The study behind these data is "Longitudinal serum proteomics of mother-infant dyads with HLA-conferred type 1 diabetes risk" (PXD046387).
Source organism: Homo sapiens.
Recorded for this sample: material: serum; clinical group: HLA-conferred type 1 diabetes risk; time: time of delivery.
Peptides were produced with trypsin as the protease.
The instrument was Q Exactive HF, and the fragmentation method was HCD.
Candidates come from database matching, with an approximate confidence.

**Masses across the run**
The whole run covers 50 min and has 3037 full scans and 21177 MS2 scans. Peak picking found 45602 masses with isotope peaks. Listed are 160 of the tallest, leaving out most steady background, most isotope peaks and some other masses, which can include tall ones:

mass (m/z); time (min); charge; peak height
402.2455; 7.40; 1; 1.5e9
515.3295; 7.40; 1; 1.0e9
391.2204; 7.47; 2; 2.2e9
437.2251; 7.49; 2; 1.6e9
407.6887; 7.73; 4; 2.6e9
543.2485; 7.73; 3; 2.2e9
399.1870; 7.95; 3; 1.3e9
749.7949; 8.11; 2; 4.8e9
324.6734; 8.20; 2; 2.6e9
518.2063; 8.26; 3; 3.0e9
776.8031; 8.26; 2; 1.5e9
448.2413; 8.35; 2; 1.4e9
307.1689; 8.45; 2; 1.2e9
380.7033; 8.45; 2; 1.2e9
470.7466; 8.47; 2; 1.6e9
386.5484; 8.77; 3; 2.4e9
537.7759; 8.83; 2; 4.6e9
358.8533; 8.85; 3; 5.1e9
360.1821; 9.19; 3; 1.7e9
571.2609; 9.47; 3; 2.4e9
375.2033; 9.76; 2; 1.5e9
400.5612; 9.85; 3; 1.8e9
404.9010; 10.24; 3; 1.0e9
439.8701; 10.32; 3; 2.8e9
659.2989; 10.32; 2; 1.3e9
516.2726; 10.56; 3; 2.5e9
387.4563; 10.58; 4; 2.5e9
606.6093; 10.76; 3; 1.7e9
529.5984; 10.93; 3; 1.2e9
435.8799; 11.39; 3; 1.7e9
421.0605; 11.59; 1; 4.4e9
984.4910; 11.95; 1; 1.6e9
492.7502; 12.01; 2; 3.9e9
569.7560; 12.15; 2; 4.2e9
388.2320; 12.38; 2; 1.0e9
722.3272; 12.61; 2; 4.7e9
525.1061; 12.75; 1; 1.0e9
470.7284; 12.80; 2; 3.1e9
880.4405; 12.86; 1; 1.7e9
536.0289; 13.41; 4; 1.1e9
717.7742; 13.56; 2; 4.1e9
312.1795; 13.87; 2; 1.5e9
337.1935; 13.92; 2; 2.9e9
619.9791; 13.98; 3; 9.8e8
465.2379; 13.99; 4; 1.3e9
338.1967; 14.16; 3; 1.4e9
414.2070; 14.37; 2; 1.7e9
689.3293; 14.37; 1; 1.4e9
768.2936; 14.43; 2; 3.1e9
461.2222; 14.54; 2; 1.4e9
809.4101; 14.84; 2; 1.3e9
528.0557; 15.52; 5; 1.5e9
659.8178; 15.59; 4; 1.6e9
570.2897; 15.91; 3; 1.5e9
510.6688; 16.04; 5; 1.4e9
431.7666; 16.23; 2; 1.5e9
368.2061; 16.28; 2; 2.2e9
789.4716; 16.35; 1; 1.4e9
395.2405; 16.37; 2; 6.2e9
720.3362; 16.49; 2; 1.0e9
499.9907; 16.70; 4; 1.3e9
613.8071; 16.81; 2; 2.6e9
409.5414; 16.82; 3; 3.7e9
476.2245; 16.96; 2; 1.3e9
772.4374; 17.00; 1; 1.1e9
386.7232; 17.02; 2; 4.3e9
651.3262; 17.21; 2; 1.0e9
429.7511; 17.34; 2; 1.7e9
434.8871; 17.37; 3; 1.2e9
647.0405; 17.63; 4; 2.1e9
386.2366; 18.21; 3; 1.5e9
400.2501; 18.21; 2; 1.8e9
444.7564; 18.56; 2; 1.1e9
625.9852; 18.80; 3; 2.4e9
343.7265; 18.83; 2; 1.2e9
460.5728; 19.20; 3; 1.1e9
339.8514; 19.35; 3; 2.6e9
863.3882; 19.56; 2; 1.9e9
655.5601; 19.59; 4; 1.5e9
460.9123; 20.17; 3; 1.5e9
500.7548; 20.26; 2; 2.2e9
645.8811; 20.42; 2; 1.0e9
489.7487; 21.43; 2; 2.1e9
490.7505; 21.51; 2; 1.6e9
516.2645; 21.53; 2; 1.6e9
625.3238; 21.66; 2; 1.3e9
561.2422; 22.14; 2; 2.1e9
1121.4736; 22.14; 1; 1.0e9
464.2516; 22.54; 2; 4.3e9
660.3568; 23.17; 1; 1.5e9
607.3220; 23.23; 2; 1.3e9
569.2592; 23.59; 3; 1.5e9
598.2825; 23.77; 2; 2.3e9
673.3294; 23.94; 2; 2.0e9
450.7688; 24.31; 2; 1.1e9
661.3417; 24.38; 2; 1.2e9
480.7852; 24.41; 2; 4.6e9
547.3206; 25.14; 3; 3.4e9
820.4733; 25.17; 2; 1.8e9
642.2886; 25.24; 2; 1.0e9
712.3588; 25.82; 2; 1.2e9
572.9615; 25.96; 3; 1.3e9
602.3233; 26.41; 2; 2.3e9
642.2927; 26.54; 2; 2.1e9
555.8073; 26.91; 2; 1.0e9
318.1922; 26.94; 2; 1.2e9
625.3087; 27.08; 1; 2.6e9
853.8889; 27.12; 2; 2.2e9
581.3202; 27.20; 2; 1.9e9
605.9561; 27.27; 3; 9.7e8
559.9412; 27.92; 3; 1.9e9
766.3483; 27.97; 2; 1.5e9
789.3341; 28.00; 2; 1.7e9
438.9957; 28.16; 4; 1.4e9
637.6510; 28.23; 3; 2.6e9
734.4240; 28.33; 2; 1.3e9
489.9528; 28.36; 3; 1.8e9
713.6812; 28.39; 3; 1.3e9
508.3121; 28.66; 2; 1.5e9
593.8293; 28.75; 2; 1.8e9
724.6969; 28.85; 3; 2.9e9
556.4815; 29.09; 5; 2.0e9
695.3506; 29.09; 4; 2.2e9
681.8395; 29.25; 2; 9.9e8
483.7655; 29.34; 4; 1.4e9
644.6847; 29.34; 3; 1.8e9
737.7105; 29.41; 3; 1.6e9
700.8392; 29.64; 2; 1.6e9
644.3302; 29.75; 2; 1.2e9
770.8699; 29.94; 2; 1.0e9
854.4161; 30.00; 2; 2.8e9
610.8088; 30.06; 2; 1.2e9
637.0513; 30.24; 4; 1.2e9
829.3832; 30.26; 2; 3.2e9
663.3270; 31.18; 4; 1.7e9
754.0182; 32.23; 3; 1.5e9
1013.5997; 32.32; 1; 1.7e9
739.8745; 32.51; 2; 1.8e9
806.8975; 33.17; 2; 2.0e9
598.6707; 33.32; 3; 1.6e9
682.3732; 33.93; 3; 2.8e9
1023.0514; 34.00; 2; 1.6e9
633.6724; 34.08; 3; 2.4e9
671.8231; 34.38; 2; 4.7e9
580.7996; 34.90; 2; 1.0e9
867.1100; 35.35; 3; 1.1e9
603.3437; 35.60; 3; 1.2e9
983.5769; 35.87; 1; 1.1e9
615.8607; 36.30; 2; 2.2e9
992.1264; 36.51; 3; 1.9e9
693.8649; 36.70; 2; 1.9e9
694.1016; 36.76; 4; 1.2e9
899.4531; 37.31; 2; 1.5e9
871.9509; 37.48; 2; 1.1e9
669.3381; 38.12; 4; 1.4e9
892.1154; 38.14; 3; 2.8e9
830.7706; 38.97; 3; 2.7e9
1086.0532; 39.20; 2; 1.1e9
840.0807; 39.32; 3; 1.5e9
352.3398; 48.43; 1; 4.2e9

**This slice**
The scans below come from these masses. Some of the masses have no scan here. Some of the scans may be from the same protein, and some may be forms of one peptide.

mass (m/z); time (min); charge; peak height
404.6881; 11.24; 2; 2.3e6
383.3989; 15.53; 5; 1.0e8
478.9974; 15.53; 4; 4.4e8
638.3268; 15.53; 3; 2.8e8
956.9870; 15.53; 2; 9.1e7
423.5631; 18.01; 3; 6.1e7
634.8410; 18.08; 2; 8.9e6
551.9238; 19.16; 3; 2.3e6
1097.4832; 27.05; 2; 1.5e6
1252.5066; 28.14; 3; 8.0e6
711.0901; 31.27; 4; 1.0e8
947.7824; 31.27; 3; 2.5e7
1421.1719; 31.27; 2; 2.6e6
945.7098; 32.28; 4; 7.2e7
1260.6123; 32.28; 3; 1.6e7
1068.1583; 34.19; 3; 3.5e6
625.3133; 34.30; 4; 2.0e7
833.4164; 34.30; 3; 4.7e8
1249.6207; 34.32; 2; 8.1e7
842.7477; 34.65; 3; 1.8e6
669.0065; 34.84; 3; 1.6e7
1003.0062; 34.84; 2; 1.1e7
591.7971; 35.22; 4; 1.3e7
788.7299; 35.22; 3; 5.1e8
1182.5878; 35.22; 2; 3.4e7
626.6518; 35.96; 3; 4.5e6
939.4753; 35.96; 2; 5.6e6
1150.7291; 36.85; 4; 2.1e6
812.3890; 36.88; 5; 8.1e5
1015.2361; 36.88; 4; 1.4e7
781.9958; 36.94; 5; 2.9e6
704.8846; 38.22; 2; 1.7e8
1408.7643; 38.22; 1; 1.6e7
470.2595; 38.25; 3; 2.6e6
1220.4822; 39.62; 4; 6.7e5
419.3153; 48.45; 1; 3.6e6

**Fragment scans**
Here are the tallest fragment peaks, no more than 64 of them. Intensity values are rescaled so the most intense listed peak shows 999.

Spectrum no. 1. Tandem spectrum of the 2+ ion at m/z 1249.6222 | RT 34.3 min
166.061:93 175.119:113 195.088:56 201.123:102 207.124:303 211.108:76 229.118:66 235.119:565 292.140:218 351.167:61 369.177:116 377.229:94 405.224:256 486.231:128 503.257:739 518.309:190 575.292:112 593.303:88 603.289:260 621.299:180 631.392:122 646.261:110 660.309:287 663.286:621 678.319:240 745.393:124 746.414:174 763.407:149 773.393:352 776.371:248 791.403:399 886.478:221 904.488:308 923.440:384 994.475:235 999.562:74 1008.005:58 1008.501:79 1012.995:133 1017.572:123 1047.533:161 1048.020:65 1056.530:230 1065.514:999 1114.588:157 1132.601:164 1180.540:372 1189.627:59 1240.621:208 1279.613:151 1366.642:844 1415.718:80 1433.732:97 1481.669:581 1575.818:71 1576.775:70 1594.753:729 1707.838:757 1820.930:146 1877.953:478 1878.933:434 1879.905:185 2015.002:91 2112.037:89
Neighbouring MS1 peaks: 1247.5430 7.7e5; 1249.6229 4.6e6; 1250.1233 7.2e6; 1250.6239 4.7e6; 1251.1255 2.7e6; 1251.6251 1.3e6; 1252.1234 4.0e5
Best match: EVGTPHGIILDSVDAAFIC[Carbamidomethyl]PGSSR (0.99)
From: Hemopexin (HPX, P02790)
Peak labels:
y1	175.119
internal-HG	195.088
a2	201.123
internal-PH-CO	207.124
b2-H2O	211.108
b2	229.118
internal-PH	235.119
internal-PHG	292.140
b4-H2O	369.177
internal-PHGI	405.224
y5-NH3	486.231
y5	503.257
internal-PHGII	518.309
a6	593.303
b6-H2O	603.289
b6	621.299
internal-PHGIIL	631.392
y6-NH3	646.261
b7-H2O	660.309
y6	663.286
b7	678.319
a8	763.407
b8-H2O	773.393
y7	776.371
b8	791.403
b9-H2O	886.478
b9	904.488
y8	923.440
y9	994.475
b10-H2O	999.562
y19^2+	1008.005
y19^2+ 13C	1008.501
b10	1017.572
y20-H2O^2+	1047.533
y20-NH3^2+	1048.020
y20^2+	1056.530
y10	1065.514
b11-H2O	1114.588
b11	1132.601
y11	1180.540
p-H2O^2+	1240.621
y12	1279.613
y13	1366.642
b14-H2O	1415.718
b14	1433.732
y14	1481.669
y15	1594.753
y16	1707.838
y17	1820.930
y18	1877.953
y19	2015.002
y20	2112.037

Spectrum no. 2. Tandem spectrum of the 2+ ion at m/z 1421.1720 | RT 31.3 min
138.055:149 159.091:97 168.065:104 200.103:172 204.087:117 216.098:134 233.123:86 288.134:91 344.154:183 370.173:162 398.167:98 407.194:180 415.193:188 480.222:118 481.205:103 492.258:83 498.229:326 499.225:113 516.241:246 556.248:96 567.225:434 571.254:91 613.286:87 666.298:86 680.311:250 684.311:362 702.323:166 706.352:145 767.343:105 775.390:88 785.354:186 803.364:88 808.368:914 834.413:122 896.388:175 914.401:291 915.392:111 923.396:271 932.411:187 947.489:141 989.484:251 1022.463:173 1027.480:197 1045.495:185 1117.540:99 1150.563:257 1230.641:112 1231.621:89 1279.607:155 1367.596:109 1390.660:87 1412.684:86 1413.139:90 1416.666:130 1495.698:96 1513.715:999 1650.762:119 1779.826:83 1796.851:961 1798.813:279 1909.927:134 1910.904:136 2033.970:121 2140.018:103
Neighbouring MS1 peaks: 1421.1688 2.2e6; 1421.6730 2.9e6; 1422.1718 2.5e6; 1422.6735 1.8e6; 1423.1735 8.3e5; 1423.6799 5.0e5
Best match: SGAQATWTELPWPHEKVDGALC[Carbamidomethyl]MEK (0.99)
From: Hemopexin (HPX, P02790)
Peak labels:
imm(W)	159.091
internal-AQ	200.103
b3	216.098
internal-TW	288.134
b4	344.154
b5-NH3	398.167
y3	407.194
b5	415.193
internal-PHEK	492.258
b6-H2O	498.229
b6	516.241
y4	567.225
y5	680.311
b7-H2O	684.311
b7	702.323
internal-PHEKVD	706.352
internal-PWPHEK	775.390
b8-H2O	785.354
b8	803.364
y7	808.368
b9-H2O	914.401
b9-NH3	915.392
y8	923.396
b9	932.411
y9	1022.463
b10-H2O	1027.480
b10	1045.495
y10	1150.563
y11	1279.607
y12	1416.666
y13-H2O	1495.698
y13	1513.715
y15-NH3	1779.826
y15	1796.851
y16	1909.927
b18	2033.970
y18	2140.018

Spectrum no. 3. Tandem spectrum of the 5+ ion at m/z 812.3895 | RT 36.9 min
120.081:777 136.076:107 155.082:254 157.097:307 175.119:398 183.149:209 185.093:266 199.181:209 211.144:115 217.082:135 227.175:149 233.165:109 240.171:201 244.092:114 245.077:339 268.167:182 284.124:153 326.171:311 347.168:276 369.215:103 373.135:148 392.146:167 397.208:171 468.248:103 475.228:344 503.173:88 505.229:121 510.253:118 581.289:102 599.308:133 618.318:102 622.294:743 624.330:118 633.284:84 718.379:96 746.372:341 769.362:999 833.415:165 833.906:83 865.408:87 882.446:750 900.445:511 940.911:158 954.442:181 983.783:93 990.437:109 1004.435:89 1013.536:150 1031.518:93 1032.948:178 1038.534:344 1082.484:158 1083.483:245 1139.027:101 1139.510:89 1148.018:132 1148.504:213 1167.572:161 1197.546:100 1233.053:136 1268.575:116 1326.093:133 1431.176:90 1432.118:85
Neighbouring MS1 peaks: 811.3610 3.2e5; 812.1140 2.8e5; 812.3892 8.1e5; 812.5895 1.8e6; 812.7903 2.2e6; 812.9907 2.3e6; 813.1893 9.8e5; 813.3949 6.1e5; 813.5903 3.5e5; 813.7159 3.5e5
Best match: LLQDEFPGIPSPLDAAVEC[Carbamidomethyl]HRGEC[Carbamidomethyl]QAEGVLFFQGDR (0.99)
From: Hemopexin (HPX, P02790)
Peak labels:
imm(F)	120.081
internal-PG	155.082
internal-GV	157.097
y1	175.119
internal-IP-CO	183.149
internal-PS	185.093
a2	199.181
internal-IP	211.144
internal-DE-CO	217.082
b2	227.175
internal-QD	244.092
internal-DE	245.077
internal-PGI	268.167
internal-PLD	326.171
y3	347.168
internal-QDE	373.135
internal-DEF	392.146
internal-PLDA	397.208
internal-PLDAA	468.248
y4	475.228
internal-PSPLD	510.253
b5-H2O	581.289
b5	599.308
y5	622.294
a6	718.379
b6	746.372
y6	769.362
y7	882.446
b8	900.445
y25^3+	954.442
b9	1013.536
y9	1038.534
y18^2+	1083.483
y10	1167.572
y20^2+	1197.546
y21^2+	1233.053
y22^2+	1268.575
y23^2+	1326.093

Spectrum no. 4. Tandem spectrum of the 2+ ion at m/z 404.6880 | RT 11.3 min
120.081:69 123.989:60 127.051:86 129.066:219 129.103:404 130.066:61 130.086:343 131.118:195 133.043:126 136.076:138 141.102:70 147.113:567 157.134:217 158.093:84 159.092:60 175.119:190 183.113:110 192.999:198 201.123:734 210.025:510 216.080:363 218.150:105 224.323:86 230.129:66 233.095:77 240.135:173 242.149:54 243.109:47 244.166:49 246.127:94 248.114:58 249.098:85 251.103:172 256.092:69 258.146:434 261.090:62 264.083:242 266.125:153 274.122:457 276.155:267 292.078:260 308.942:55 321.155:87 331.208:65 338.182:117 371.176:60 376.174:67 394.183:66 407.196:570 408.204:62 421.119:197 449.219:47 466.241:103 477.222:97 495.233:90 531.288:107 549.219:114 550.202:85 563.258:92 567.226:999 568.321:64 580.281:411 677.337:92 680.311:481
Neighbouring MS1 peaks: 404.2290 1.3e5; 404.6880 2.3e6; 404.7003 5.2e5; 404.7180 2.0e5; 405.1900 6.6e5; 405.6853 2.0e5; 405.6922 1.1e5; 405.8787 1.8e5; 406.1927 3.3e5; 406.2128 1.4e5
Relative to scan 2, the neutral mass is about 2032.97 Da lighter. Shared peaks include that scan's y3, y4 and y5.
Best match: GALC[Carbamidomethyl]MEK (0.99)
From: Hemopexin (HPX, P02790)
Peak labels:
b2	129.066
y1-H2O	129.103
y1-NH3	130.086
imm(C(cam))	133.043
y1	147.113
b3	242.149
y2-H2O	258.146
y2	276.155
y6^2+	376.174
y3	407.196
internal-C[Carbamidomethyl]ME	421.119
y4-H2O	549.219
y4-NH3	550.202
y4	567.226
y5	680.311

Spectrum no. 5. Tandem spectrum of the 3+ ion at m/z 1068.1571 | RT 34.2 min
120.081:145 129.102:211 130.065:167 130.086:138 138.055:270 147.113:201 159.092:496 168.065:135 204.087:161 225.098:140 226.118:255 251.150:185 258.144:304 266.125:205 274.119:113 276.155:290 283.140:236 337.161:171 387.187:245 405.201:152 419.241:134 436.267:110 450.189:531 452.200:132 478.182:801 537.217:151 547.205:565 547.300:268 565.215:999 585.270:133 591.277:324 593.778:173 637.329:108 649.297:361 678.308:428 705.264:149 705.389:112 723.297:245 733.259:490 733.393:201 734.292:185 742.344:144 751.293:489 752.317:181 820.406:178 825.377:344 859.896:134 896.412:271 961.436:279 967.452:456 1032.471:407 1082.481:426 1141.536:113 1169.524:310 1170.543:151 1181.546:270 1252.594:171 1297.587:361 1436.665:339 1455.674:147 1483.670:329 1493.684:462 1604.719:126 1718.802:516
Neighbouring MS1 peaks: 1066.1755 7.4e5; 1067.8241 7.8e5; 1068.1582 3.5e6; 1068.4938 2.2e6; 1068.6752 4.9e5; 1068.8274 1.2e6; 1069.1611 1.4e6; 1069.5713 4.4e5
Best match: DGWHSWPIAHQ[Ammonia-loss]WPQGPSAVDAAFSWEEK (0.65); DGWHSWPIAHQWPQ[Ammonia-loss]GPSAVDAAFSWEEK (0.05)
From: Hemopexin (HPX, P02790), if the peptide is right
Peak labels (top candidate):
imm(F)	120.081
y1-H2O	129.102
y1-NH3	130.086
y1	147.113
imm(W)	159.092
internal-HS	225.098
internal-PQ	226.118
y2-H2O	258.144
internal-SW	274.119
y2	276.155
internal-PQG	283.140
y3-H2O	387.187
y3	405.201
internal-PIAH	419.241
b4-H2O	478.182
b5-H2O	565.215
b10-H2O^2+	585.270
y4	591.277
y5	678.308
b6-H2O	751.293
y6	825.377
y16^2+	859.896
y7	896.412
b8-H2O	961.436
y8	967.452
b9-H2O	1032.471
y9	1082.481
b10-H2O	1169.524
y10	1181.546
y11	1252.594
b24-H2O^2+	1297.587
y13	1436.665
y14	1493.684
y15-NH3	1604.719
y16	1718.802

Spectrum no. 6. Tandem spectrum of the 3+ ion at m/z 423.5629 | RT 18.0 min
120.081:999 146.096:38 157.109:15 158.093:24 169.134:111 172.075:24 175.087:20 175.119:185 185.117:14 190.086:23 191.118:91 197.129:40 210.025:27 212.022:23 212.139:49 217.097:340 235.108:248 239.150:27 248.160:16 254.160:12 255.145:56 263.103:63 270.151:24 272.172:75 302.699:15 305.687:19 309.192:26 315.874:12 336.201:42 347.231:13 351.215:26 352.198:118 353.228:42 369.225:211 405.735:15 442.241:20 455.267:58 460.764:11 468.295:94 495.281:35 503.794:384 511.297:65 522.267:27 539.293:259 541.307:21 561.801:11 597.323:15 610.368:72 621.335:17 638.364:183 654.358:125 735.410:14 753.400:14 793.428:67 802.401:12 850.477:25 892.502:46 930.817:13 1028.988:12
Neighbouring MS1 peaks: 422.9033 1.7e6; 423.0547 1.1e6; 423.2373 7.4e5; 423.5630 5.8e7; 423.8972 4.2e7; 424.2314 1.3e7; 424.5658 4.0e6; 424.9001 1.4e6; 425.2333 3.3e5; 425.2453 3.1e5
Best match: FDPVRGEVPPR (0.99)
From: Hemopexin (HPX, P02790)
Peak labels:
imm(F)	120.081
y1-H2O	157.109
y1-NH3	158.093
internal-PV-CO	169.134
y1	175.119
y3^2+	185.117
internal-PV	197.129
a2	235.108
y2-H2O	254.160
y2-NH3	255.145
b2	263.103
y2	272.172
y9^3+	336.201
y3-H2O	351.215
y3-NH3	352.198
internal-PVR	353.228
y3	369.225
y7^2+	405.735
internal-VRGE	442.241
y8^2+	455.267
y4	468.295
y9-NH3^2+	495.281
y9^2+	503.794
internal-PVRGE	539.293
internal-PVRGEV	638.364
y6	654.358
y7-NH3	793.428
y8-NH3	892.502

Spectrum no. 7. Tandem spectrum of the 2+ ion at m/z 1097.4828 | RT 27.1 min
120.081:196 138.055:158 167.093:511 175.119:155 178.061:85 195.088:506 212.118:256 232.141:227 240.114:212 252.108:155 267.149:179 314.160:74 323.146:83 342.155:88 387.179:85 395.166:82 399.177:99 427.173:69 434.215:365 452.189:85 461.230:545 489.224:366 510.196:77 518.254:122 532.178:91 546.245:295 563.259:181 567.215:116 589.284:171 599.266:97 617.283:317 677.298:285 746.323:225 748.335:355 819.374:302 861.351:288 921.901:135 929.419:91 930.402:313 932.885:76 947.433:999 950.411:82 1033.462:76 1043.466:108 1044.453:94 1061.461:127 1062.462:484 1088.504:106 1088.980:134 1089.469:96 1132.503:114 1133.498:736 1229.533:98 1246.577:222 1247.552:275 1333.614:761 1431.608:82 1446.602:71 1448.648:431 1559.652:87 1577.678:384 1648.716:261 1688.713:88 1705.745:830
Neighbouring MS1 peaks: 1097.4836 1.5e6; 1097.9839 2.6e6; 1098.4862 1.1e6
Best match: FFGHGAEDSLADQAANEW[Oxidation]GR (0.90)
From: Serum amyloid A-1 protein (SAA1, P0DJI8)
Peak labels:
imm(F)	120.081
internal-GH-CO	167.093
y1	175.119
internal-GH	195.088
y2	232.141
internal-GHG	252.108
a2	267.149
internal-GHGA	323.146
internal-FGH	342.155
internal-HGAE	395.166
internal-FGHG	399.177
y3	434.215
a4	461.230
b4	489.224
a5	518.254
b5	546.245
y4	563.259
a6	589.284
b6-H2O	599.266
b6	617.283
y5	677.298
b7	746.323
y6	748.335
y7	819.374
b8	861.351
y17^2+	921.901
y8-H2O	929.419
y8-NH3	930.402
y8	947.433
y18^2+	950.411
b10-H2O	1043.466
y9-H2O	1044.453
b10	1061.461
y9	1062.462
p-NH3^2+	1088.980
b11	1132.503
y10	1133.498
b12-H2O	1229.533
y11	1246.577
y12	1333.614
y13-NH3	1431.608
y13	1448.648
y14-H2O	1559.652
y14	1577.678
y15	1648.716
y16-NH3	1688.713
y16	1705.745

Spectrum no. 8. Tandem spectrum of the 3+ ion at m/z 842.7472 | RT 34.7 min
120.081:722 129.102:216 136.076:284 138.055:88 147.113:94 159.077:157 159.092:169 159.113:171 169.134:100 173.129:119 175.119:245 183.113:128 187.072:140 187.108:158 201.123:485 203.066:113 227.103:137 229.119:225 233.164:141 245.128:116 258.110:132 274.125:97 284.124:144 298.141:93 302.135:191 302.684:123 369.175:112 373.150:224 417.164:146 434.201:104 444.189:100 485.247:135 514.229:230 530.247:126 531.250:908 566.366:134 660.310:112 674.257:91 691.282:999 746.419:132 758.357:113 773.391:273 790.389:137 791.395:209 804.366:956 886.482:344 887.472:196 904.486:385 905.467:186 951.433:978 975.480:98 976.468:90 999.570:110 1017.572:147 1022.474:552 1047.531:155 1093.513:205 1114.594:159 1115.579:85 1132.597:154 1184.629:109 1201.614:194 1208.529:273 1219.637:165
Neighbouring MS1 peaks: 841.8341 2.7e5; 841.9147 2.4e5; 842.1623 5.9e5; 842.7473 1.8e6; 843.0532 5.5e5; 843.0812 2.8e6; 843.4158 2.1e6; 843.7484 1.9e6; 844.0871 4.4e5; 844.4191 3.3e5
Compared with scan 1, the neutral mass is about 27.99 Da heavier. Shared peaks include that scan's b2, b8, b9, b10, b11 and y1. Moved by the same mass: scan 1's y5 to 531.250, y6 to 691.282, y7 to 804.366, y8 to 951.433, y9 to 1022.474.
Best match: EVGTPHGIILDSVDAAFIC[Carbamidomethyl]PGS[Formyl]SR (0.50); EVGTPHGIILDSVDAAFIC[Carbamidomethyl]PGSS[Formyl]R (0.35)
From: Hemopexin (HPX, P02790)
Peak labels (top candidate):
imm(F)	120.081
internal-GT	159.077
internal-SV-CO	159.113
y1	175.119
internal-DA	187.072
internal-SV	187.108
a2	201.123
internal-DS	203.066
b2	229.119
y2-NH3	245.128
internal-DAA	258.110
internal-DSV-H2O	284.124
internal-DSV	302.135
b4-H2O	369.175
internal-DSVD	417.164
y4	434.201
y5-NH3	514.229
y5	531.250
b7-H2O	660.310
y6-NH3	674.257
y6	691.282
b8-H2O	773.391
b8	791.395
y7	804.366
b9-H2O	886.482
b9	904.486
y8	951.433
b10-H2O	999.570
b10	1017.572
y9	1022.474
y10	1093.513
b11-H2O	1114.594
b11	1132.597
b12-H2O	1201.614
y11	1208.529
b12	1219.637

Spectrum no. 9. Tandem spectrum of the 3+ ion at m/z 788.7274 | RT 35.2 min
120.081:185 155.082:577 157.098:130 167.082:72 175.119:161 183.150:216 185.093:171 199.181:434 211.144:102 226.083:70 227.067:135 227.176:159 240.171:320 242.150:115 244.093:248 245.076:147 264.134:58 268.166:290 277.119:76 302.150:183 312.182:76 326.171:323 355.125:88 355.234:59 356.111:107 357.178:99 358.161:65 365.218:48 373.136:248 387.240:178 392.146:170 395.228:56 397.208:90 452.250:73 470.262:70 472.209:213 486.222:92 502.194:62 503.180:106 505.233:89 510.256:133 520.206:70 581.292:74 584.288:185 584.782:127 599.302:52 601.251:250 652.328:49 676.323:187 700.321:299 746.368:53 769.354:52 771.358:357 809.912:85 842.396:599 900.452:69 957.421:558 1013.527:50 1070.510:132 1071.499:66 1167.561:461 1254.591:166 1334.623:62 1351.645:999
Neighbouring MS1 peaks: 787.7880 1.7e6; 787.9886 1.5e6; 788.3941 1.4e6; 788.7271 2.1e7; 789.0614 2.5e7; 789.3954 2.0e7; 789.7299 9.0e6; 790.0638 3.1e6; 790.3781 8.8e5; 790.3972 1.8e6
Compared with scan 3, the neutral mass is about 1693.75 Da lighter. Shared peaks include scan 3's b2, b5, b6, b8, b9 and y1.
Best match: LLQDEFPGIPSPLDAAVEC[Carbamidomethyl]HR (0.99)
From: Hemopexin (HPX, P02790)
Peak labels:
imm(F)	120.081
internal-PG	155.082
internal-PS-CO	157.098
internal-PS-H2O	167.082
y1	175.119
internal-IP-CO	183.150
internal-PS	185.093
a2	199.181
internal-IP	211.144
internal-DE-H2O	227.067
b2	227.176
internal-LQ	242.150
internal-QD	244.093
internal-DE	245.076
internal-PGI	268.166
internal-EF	277.119
internal-FPG	302.150
y2	312.182
internal-PLD	326.171
internal-QDE-H2O	355.125
b3	355.234
internal-LQD	357.178
internal-PGIP	365.218
internal-QDE	373.136
internal-DEF	392.146
internal-IPSP	395.228
internal-PLDA	397.208
b4-H2O	452.250
b4	470.262
y3	472.209
internal-LQDE	486.222
internal-PSPLD	510.256
internal-QDEF	520.206
b5-H2O	581.292
y10^2+	584.288
b5	599.302
y4	601.251
y12^2+	676.323
y5	700.321
b6	746.368
y6	771.358
y15^2+	809.912
y7	842.396
b8	900.452
y8	957.421
b9	1013.527
y9	1070.510
y10	1167.561
y11	1254.591
y12-NH3	1334.623
y12	1351.645

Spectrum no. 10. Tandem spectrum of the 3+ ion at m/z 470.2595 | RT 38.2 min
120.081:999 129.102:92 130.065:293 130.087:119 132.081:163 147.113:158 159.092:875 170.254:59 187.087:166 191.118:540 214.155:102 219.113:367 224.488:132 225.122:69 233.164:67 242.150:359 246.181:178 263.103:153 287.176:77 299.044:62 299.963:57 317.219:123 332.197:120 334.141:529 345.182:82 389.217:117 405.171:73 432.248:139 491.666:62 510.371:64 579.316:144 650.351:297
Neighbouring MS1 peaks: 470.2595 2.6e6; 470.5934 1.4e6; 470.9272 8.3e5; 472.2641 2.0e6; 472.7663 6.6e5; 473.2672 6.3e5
Best match: AFIQLWAFDAVK (0.99)
From: Protein AMBP (AMBP, P02760)
Peak labels:
imm(F)	120.081
y1-H2O	129.102
y1-NH3	130.087
y1	147.113
imm(W)	159.092
a2	191.118
internal-IQ-CO	214.155
b2	219.113
internal-IQ	242.150
y2	246.181
internal-FD	263.103
y3	317.219
b3	332.197
internal-AFD	334.141
internal-FIQ	389.217
y4	432.248
y5	579.316
y6	650.351

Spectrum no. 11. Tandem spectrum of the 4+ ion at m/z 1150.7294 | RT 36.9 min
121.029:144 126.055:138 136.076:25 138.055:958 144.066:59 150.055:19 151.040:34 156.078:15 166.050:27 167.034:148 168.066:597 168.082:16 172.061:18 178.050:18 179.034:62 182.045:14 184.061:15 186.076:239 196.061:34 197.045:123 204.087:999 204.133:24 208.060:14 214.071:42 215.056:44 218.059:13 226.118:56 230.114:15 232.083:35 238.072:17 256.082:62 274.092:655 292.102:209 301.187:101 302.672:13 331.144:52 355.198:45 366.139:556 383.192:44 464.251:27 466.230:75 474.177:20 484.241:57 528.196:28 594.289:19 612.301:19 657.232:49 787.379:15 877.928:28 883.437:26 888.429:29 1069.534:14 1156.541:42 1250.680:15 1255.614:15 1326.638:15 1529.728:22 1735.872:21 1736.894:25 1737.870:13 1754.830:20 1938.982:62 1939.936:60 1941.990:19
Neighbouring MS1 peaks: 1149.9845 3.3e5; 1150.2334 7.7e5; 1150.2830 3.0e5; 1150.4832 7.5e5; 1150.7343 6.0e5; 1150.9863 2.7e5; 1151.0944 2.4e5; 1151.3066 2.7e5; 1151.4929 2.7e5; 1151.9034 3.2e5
Best match: ALPQPQNVTSLLGC[Carbamidomethyl]TH, glycosylated (about 2864 Da of glycan, composition uncertain) (0.90)
From: Hemopexin (HPX, P02790)
Peak labels:
HexNAc fragment	138.055
HexNAc fragment	144.066
y1	156.078
HexNAc-2H2O	168.066
HexNAc-H2O	186.076
HexNAc	204.087
internal-GC[Carbamidomethyl]	218.059
internal-PQ	226.118
internal-LGC[Carbamidomethyl]	331.144
HexHexNAc	366.139
y4	474.177
Hex2HexNAc	528.196
y7	787.379
y8	888.429
y12	1326.638
Y0	1735.872
Y1	1938.982

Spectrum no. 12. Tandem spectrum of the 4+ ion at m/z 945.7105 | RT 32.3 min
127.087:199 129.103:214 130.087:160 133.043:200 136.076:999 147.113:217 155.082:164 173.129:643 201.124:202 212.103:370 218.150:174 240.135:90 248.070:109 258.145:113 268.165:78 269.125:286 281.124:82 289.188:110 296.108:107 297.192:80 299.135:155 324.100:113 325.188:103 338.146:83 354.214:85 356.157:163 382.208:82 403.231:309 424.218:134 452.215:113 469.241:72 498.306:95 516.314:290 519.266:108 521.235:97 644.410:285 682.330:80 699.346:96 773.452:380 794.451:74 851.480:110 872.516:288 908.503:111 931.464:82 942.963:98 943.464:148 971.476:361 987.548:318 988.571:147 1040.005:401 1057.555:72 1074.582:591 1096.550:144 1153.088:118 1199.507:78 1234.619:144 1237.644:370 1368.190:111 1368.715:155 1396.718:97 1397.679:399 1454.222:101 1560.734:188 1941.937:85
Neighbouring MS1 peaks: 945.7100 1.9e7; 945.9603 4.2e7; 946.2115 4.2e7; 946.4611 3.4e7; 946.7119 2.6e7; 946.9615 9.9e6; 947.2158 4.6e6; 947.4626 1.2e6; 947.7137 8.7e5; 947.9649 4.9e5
Best match: SLGPNSC[Carbamidomethyl]SANGPGLYLIHGPNLYC[Carbamidomethyl]YSDVEKLNAAK (0.99)
From: Hemopexin (HPX, P02790)
Peak labels:
internal-GP-CO	127.087
y1-H2O	129.103
y1-NH3	130.087
imm(C(cam))	133.043
imm(Y)	136.076
y1	147.113
internal-GP	155.082
a2	173.129
b2	201.124
internal-PN	212.103
y2	218.150
b3-H2O	240.135
internal-SC[Carbamidomethyl]	248.070
b3	258.145
internal-LGP	268.165
internal-GPN	269.125
internal-PNS-H2O	281.124
y3	289.188
internal-YC[Carbamidomethyl]-CO	296.108
internal-PNS	299.135
internal-YC[Carbamidomethyl]	324.100
internal-PNL	325.188
internal-GPNS	356.157
internal-LGPN	382.208
y4	403.231
b5-NH3	452.215
b5	469.241
y5	516.314
y6	644.410
y12^2+	699.346
y7	773.452
y8	872.516
y16^2+	942.963
y16^2+ 13C	943.464
y17^2+	971.476
y9	987.548
y18^2+	1040.005
y10-NH3	1057.555
y10	1074.582
y19^2+	1096.550
y20^2+	1153.088
b13	1199.507
y21^2+	1234.619
y11	1237.644
y24^2+	1368.190
y25^2+	1396.718
y12	1397.679
y13	1560.734
y17	1941.937

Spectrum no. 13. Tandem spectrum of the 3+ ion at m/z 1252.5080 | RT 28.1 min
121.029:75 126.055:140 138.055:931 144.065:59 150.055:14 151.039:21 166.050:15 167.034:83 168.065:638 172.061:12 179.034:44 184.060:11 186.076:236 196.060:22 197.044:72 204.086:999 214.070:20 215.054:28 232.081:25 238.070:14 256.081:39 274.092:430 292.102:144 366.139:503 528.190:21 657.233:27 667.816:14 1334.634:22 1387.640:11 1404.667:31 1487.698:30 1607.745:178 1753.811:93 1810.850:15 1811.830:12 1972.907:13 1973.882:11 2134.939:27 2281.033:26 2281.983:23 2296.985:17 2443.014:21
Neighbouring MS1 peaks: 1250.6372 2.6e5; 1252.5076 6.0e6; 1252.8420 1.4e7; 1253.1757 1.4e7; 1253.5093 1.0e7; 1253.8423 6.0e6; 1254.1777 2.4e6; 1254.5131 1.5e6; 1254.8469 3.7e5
Best match: unidentified

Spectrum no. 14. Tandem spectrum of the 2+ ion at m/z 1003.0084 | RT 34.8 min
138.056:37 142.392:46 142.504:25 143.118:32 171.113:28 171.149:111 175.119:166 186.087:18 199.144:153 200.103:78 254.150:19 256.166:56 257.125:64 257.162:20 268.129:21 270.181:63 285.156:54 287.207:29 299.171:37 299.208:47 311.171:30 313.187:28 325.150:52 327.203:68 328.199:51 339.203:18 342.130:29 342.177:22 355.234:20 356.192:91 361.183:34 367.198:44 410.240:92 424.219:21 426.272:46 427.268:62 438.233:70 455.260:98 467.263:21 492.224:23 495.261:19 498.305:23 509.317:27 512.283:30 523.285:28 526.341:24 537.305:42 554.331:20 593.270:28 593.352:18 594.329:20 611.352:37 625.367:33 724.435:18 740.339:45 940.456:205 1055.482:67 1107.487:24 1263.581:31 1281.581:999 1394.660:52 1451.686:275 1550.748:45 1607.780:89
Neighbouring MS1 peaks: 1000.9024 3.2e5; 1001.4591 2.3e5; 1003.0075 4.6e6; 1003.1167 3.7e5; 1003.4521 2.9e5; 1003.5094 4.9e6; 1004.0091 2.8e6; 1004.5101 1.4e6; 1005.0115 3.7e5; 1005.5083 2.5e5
Best match: VVAQGVGIPEDSIFTMADR (0.99)
From: Protein AMBP (AMBP, P02760)
Peak labels:
internal-VA-CO	143.118
internal-VA	171.113
a2	171.149
y1	175.119
internal-QG	186.087
b2	199.144
internal-AQ	200.103
internal-AQG	257.125
b3	270.181
internal-QGV	285.156
internal-VAQ	299.171
internal-GVGI	327.203
internal-PED	342.130
internal-QGVG	342.177
internal-VAQG	356.192
y3	361.183
a5	427.268
b5-NH3	438.233
b5	455.260
y4	492.224
b6-NH3	537.305
b6	554.331
y5	593.270
b7-NH3	594.329
b7	611.352
b8	724.435
y6	740.339
y8	940.456
y9	1055.482
y11	1281.581
y12	1394.660
y13	1451.686
y14	1550.748
y15	1607.780

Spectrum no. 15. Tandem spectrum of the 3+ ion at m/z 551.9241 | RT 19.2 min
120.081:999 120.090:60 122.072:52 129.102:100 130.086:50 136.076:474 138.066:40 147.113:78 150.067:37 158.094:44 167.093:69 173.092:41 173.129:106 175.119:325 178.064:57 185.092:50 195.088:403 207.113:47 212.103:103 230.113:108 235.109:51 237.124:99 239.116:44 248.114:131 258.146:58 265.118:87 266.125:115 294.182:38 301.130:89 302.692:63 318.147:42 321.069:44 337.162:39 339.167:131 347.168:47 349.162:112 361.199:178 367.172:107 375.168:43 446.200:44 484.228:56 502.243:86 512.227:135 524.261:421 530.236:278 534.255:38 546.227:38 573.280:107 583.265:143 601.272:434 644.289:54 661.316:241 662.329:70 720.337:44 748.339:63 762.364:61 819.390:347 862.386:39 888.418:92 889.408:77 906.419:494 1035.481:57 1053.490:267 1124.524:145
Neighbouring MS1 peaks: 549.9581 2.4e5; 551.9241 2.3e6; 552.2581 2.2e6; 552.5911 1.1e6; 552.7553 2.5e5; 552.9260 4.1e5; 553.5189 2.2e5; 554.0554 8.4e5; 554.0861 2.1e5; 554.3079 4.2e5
Best match: HGATYAFSGTHYWR (0.99)
From: Hemopexin (HPX, P02790)
Peak labels:
imm(F)	120.081
imm(Y)	136.076
y1-NH3	158.094
a2	167.093
internal-AT	173.092
y1	175.119
b2	195.088
internal-YA-CO	207.113
internal-GAT-H2O	212.103
internal-GAT	230.113
internal-YA	235.109
internal-TY-CO	237.124
b3-H2O	248.114
internal-TY	265.118
b3	266.125
internal-HY	301.130
b4-H2O	349.162
y2	361.199
b4	367.172
a5	502.243
b5-H2O	512.227
y3	524.261
b5	530.236
a6	573.280
b6-H2O	583.265
b6	601.272
y4	661.316
b7	748.339
y5	762.364
y6	819.390
y7-H2O	888.418
y7	906.419
y8-H2O	1035.481
y8	1053.490
y9	1124.524

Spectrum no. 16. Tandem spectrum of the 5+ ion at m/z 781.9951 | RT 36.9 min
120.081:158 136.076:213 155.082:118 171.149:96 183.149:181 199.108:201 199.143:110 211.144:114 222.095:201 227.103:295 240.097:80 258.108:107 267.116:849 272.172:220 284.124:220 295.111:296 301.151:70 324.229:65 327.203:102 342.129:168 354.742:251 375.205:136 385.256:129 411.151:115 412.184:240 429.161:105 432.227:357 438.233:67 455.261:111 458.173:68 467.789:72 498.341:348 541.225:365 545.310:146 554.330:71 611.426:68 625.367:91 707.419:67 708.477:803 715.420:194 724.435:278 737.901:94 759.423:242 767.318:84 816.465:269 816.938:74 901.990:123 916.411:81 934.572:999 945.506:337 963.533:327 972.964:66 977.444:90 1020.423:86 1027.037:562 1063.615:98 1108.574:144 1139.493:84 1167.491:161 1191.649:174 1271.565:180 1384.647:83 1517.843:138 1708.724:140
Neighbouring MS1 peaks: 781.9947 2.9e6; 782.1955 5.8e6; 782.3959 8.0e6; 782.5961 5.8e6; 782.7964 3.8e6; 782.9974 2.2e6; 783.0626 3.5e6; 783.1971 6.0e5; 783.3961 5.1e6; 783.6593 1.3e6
Against scan 14, this peptide measures about 1900.94 Da heavier. Shared peaks include that scan's b2, b5, b6 and b8.
Best match: VVAQGVGIPEDSIFTMADRGEC[Carbamidomethyl]VPGEQEPEPILIPR (0.90)
From: Protein AMBP (AMBP, P02760)
Peak labels:
imm(F)	120.081
a2	171.149
b2	199.143
y2	272.172
internal-PGE	284.124
internal-PIL	324.229
internal-GVGI	327.203
internal-PED	342.129
y6^2+	354.742
y3	385.256
internal-PGEQ	412.184
internal-PEDS	429.161
b5-NH3	438.233
b5	455.261
y8^2+	467.789
y4	498.341
internal-PGEQE	541.225
b6	554.330
y5	611.426
y6	708.477
b8	724.435
y13^2+	737.901
y8	934.572
y9	1063.615

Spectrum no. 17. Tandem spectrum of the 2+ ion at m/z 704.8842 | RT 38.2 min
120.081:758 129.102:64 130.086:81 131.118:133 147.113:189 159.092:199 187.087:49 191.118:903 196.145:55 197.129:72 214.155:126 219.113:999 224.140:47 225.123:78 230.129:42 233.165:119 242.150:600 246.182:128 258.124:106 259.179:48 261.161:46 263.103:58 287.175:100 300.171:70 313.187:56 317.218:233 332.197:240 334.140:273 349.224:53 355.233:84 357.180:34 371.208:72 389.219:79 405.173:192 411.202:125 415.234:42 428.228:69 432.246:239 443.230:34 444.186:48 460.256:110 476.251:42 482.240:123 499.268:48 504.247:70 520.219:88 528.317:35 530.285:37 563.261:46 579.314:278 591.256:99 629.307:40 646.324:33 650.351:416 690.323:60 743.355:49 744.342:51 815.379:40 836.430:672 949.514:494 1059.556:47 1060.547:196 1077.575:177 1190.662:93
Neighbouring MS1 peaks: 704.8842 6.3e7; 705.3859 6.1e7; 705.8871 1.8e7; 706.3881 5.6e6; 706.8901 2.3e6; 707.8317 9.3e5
The same neutral mass as scan 10, at another charge and at about the same time. Recurring here: that scan's b2, b3, y1, y2, y3, y4, y5 and y6.
Best match: AFIQLWAFDAVK (0.99)
From: Protein AMBP (AMBP, P02760)
Peak labels:
imm(F)	120.081
y1-H2O	129.102
y1-NH3	130.086
y1	147.113
imm(W)	159.092
a2	191.118
internal-IQ-CO	214.155
b2	219.113
internal-WA-CO	230.129
internal-FI-CO	233.165
internal-IQ	242.150
y2	246.182
internal-WA	258.124
internal-FI	261.161
internal-FD	263.103
internal-LW	300.171
y3	317.218
b3	332.197
internal-AFD	334.140
internal-IQL	355.233
internal-LWA	371.208
internal-FIQ	389.219
internal-QLW	428.228
y4	432.246
b4-NH3	443.230
b4	460.256
internal-QLWA	499.268
internal-WAFD	520.219
y9-H2O^2+	530.285
y5	579.314
y6	650.351
y7	836.430
y8	949.514
y9-H2O	1059.556
y9-NH3	1060.547
y9	1077.575
y10	1190.662

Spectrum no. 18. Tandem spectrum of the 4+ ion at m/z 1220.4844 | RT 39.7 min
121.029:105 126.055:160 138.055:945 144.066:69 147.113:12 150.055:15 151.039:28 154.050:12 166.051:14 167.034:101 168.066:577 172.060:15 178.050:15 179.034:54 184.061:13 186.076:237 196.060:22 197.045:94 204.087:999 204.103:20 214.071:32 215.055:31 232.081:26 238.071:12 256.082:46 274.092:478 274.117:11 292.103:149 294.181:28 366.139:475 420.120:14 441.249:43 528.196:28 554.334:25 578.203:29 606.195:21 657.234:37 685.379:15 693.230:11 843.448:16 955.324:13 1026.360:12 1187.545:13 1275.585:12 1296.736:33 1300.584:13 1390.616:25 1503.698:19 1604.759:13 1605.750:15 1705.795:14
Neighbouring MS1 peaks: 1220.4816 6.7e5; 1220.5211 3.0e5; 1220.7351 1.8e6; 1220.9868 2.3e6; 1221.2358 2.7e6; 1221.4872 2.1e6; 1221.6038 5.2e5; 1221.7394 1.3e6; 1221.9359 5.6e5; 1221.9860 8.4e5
Best match: none found

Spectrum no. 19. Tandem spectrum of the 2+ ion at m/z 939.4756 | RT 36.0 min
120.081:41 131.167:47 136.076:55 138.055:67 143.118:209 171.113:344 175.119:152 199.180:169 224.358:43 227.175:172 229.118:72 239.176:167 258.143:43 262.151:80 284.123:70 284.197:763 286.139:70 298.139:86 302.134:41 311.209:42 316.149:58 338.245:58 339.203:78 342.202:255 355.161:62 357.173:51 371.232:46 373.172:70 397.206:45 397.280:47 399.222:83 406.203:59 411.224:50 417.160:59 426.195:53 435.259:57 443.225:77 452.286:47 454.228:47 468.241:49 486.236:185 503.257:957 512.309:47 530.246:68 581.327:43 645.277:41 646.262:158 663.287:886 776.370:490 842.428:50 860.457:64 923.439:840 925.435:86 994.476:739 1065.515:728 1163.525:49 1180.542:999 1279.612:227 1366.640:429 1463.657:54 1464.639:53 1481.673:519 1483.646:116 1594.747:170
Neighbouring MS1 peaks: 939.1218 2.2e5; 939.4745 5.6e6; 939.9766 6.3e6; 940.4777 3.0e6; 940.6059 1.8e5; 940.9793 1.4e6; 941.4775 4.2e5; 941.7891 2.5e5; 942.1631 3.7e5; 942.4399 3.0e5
Compared with scan 1, the neutral mass is about 620.29 Da lighter. The peaks in common include scan 1's y8, y9, y10, y11, y12, y13, y14 and y15. Moved by the same mass: scan 1's b8 to 171.113 (b2 here), b9 to 284.197 (b3 here), b10 to 397.280 (b4 here), b11 to 512.309 (b5 here).
Best match: GIILDSVDAAFIC[Carbamidomethyl]PGSSR (0.99)
From: Hemopexin (HPX, P02790)
Peak labels:
imm(F)	120.081
a2	143.118
b2	171.113
y1	175.119
internal-II-CO	199.180
internal-II	227.175
internal-LD	229.118
y2	262.151
internal-DSV-H2O	284.123
b3	284.197
internal-VDA	286.139
internal-LDS-H2O	298.139
internal-DSV	302.134
internal-LDS	316.149
internal-ILD	342.202
internal-SVDA	373.172
b4	397.280
y4	406.203
internal-DSVD	417.160
y5	503.257
b5	512.309
b6-H2O	581.327
y6-H2O	645.277
y6-NH3	646.262
y6	663.287
y7	776.370
y8	923.439
y9	994.476
y10	1065.515
y11-NH3	1163.525
y11	1180.542
y12	1279.612
y13	1366.640
y14-H2O	1463.657
y14-NH3	1464.639
y14	1481.673
y15	1594.747

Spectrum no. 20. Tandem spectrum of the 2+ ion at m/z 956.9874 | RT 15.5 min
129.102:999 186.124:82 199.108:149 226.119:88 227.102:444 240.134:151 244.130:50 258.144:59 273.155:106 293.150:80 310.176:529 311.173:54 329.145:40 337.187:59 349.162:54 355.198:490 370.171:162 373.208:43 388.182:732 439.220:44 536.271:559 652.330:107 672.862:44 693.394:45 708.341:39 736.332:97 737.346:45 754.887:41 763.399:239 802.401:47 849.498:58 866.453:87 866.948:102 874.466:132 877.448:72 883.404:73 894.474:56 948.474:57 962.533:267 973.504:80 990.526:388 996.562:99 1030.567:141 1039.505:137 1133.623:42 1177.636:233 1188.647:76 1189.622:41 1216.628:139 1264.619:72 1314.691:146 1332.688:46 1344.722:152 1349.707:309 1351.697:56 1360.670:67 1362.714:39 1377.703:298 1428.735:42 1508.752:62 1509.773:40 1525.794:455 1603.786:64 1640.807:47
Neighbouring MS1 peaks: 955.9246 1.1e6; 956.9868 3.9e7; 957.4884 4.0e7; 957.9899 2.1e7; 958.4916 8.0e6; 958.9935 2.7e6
Best match: SGKDPNHFRPAGLPEKY (0.99)
From: Serum amyloid A-1 protein (SAA1, P0DJI8)
Peak labels:
internal-GK	186.124
internal-PE-CO	199.108
internal-PAG	226.119
internal-PE	227.102
internal-EK-H2O	240.134
internal-KD	244.130
internal-EK	258.144
b3	273.155
y2-NH3	293.150
y2	310.176
internal-PEK-H2O	337.187
internal-PNH	349.162
internal-PEK	355.198
b4-H2O	370.171
b4	388.182
y3	439.220
y4	536.271
internal-PNHFR	652.330
a7	708.341
b7	736.332
y13-NH3^2+	754.887
y13^2+	763.399
b15^2+	802.401
b16^2+	866.453
b16^2+ 13C	866.948
y8	874.466
b8	883.404
p-NH3^2+	948.474
y9	1030.567
b9	1039.505
y10	1177.636
b12	1264.619
y11	1314.691
a13	1349.707
b13-NH3	1360.670
b13	1377.703
y12	1428.735
y13-NH3	1508.752
y13	1525.794
b15	1603.786
y14	1640.807

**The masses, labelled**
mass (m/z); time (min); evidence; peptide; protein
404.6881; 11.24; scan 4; GALC[Carbamidomethyl]MEK; HPX
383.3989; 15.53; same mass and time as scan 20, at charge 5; SGKDPNHFRPAGLPEKY; SAA1
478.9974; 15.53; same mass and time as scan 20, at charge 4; SGKDPNHFRPAGLPEKY; SAA1
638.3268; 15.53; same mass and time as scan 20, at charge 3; SGKDPNHFRPAGLPEKY; SAA1
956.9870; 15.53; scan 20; SGKDPNHFRPAGLPEKY; SAA1
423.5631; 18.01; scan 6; FDPVRGEVPPR; HPX
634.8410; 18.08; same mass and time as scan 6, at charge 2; FDPVRGEVPPR; HPX
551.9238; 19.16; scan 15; HGATYAFSGTHYWR; HPX
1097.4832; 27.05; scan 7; FFGHGAEDSLADQAANEW[Oxidation]GR; SAA1
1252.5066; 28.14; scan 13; unknown; -
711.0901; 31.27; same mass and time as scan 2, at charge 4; SGAQATWTELPWPHEKVDGALC[Carbamidomethyl]MEK; HPX
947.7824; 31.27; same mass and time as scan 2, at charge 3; SGAQATWTELPWPHEKVDGALC[Carbamidomethyl]MEK; HPX
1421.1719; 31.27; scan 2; SGAQATWTELPWPHEKVDGALC[Carbamidomethyl]MEK; HPX
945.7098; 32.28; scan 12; SLGPNSC[Carbamidomethyl]SANGPGLYLIHGPNLYC[Carbamidomethyl]YSDVEKLNAAK; HPX
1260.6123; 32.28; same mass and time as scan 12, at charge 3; SLGPNSC[Carbamidomethyl]SANGPGLYLIHGPNLYC[Carbamidomethyl]YSDVEKLNAAK; HPX
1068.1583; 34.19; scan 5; DGWHSWPIAHQ[Ammonia-loss]WPQGPSAVDAAFSWEEK (uncertain); HPX, if the peptide is right
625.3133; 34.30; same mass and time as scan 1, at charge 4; EVGTPHGIILDSVDAAFIC[Carbamidomethyl]PGSSR; HPX
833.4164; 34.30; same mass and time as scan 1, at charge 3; EVGTPHGIILDSVDAAFIC[Carbamidomethyl]PGSSR; HPX
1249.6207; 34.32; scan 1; EVGTPHGIILDSVDAAFIC[Carbamidomethyl]PGSSR; HPX
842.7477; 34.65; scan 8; EVGTPHGIILDSVDAAFIC[Carbamidomethyl]PGS[Formyl]SR (site uncertain); HPX
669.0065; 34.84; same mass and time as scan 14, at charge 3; VVAQGVGIPEDSIFTMADR; AMBP
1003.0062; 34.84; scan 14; VVAQGVGIPEDSIFTMADR; AMBP
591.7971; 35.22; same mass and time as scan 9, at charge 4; LLQDEFPGIPSPLDAAVEC[Carbamidomethyl]HR; HPX
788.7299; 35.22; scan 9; LLQDEFPGIPSPLDAAVEC[Carbamidomethyl]HR; HPX
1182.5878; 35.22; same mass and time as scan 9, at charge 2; LLQDEFPGIPSPLDAAVEC[Carbamidomethyl]HR; HPX
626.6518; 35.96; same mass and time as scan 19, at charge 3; GIILDSVDAAFIC[Carbamidomethyl]PGSSR; HPX
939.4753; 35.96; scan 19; GIILDSVDAAFIC[Carbamidomethyl]PGSSR; HPX
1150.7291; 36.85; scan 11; ALPQPQNVTSLLGC[Carbamidomethyl]TH, glycosylated (about 2864 Da of glycan, composition uncertain); HPX
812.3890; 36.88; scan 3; LLQDEFPGIPSPLDAAVEC[Carbamidomethyl]HRGEC[Carbamidomethyl]QAEGVLFFQGDR; HPX
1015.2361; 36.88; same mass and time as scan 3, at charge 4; LLQDEFPGIPSPLDAAVEC[Carbamidomethyl]HRGEC[Carbamidomethyl]QAEGVLFFQGDR; HPX
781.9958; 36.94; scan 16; VVAQGVGIPEDSIFTMADRGEC[Carbamidomethyl]VPGEQEPEPILIPR; AMBP
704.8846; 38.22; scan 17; AFIQLWAFDAVK; AMBP
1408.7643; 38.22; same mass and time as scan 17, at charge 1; AFIQLWAFDAVK; AMBP
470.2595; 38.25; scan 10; AFIQLWAFDAVK; AMBP
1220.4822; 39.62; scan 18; unknown; -
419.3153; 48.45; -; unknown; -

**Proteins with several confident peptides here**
- Scans 1, 2, 3, 4, 6, 8, 9, 11, 12, 15 and 19: 10 peptides of Hemopexin (HPX, P02790). These scans cover residues 131-166, 209-219, 271-284, 348-371 and 387-462 of its 462 residues. Scan 5 may belong here too.
- Scans 7 and 20: 2 peptides of Serum amyloid A-1 protein (SAA1, P0DJI8). These scans cover residues 86-122 of its 122 residues.
- Scans 10, 14, 16 and 17: 3 peptides of Protein AMBP (AMBP, P02760). These scans cover residues 167-202 and 298-309 of its 352 residues.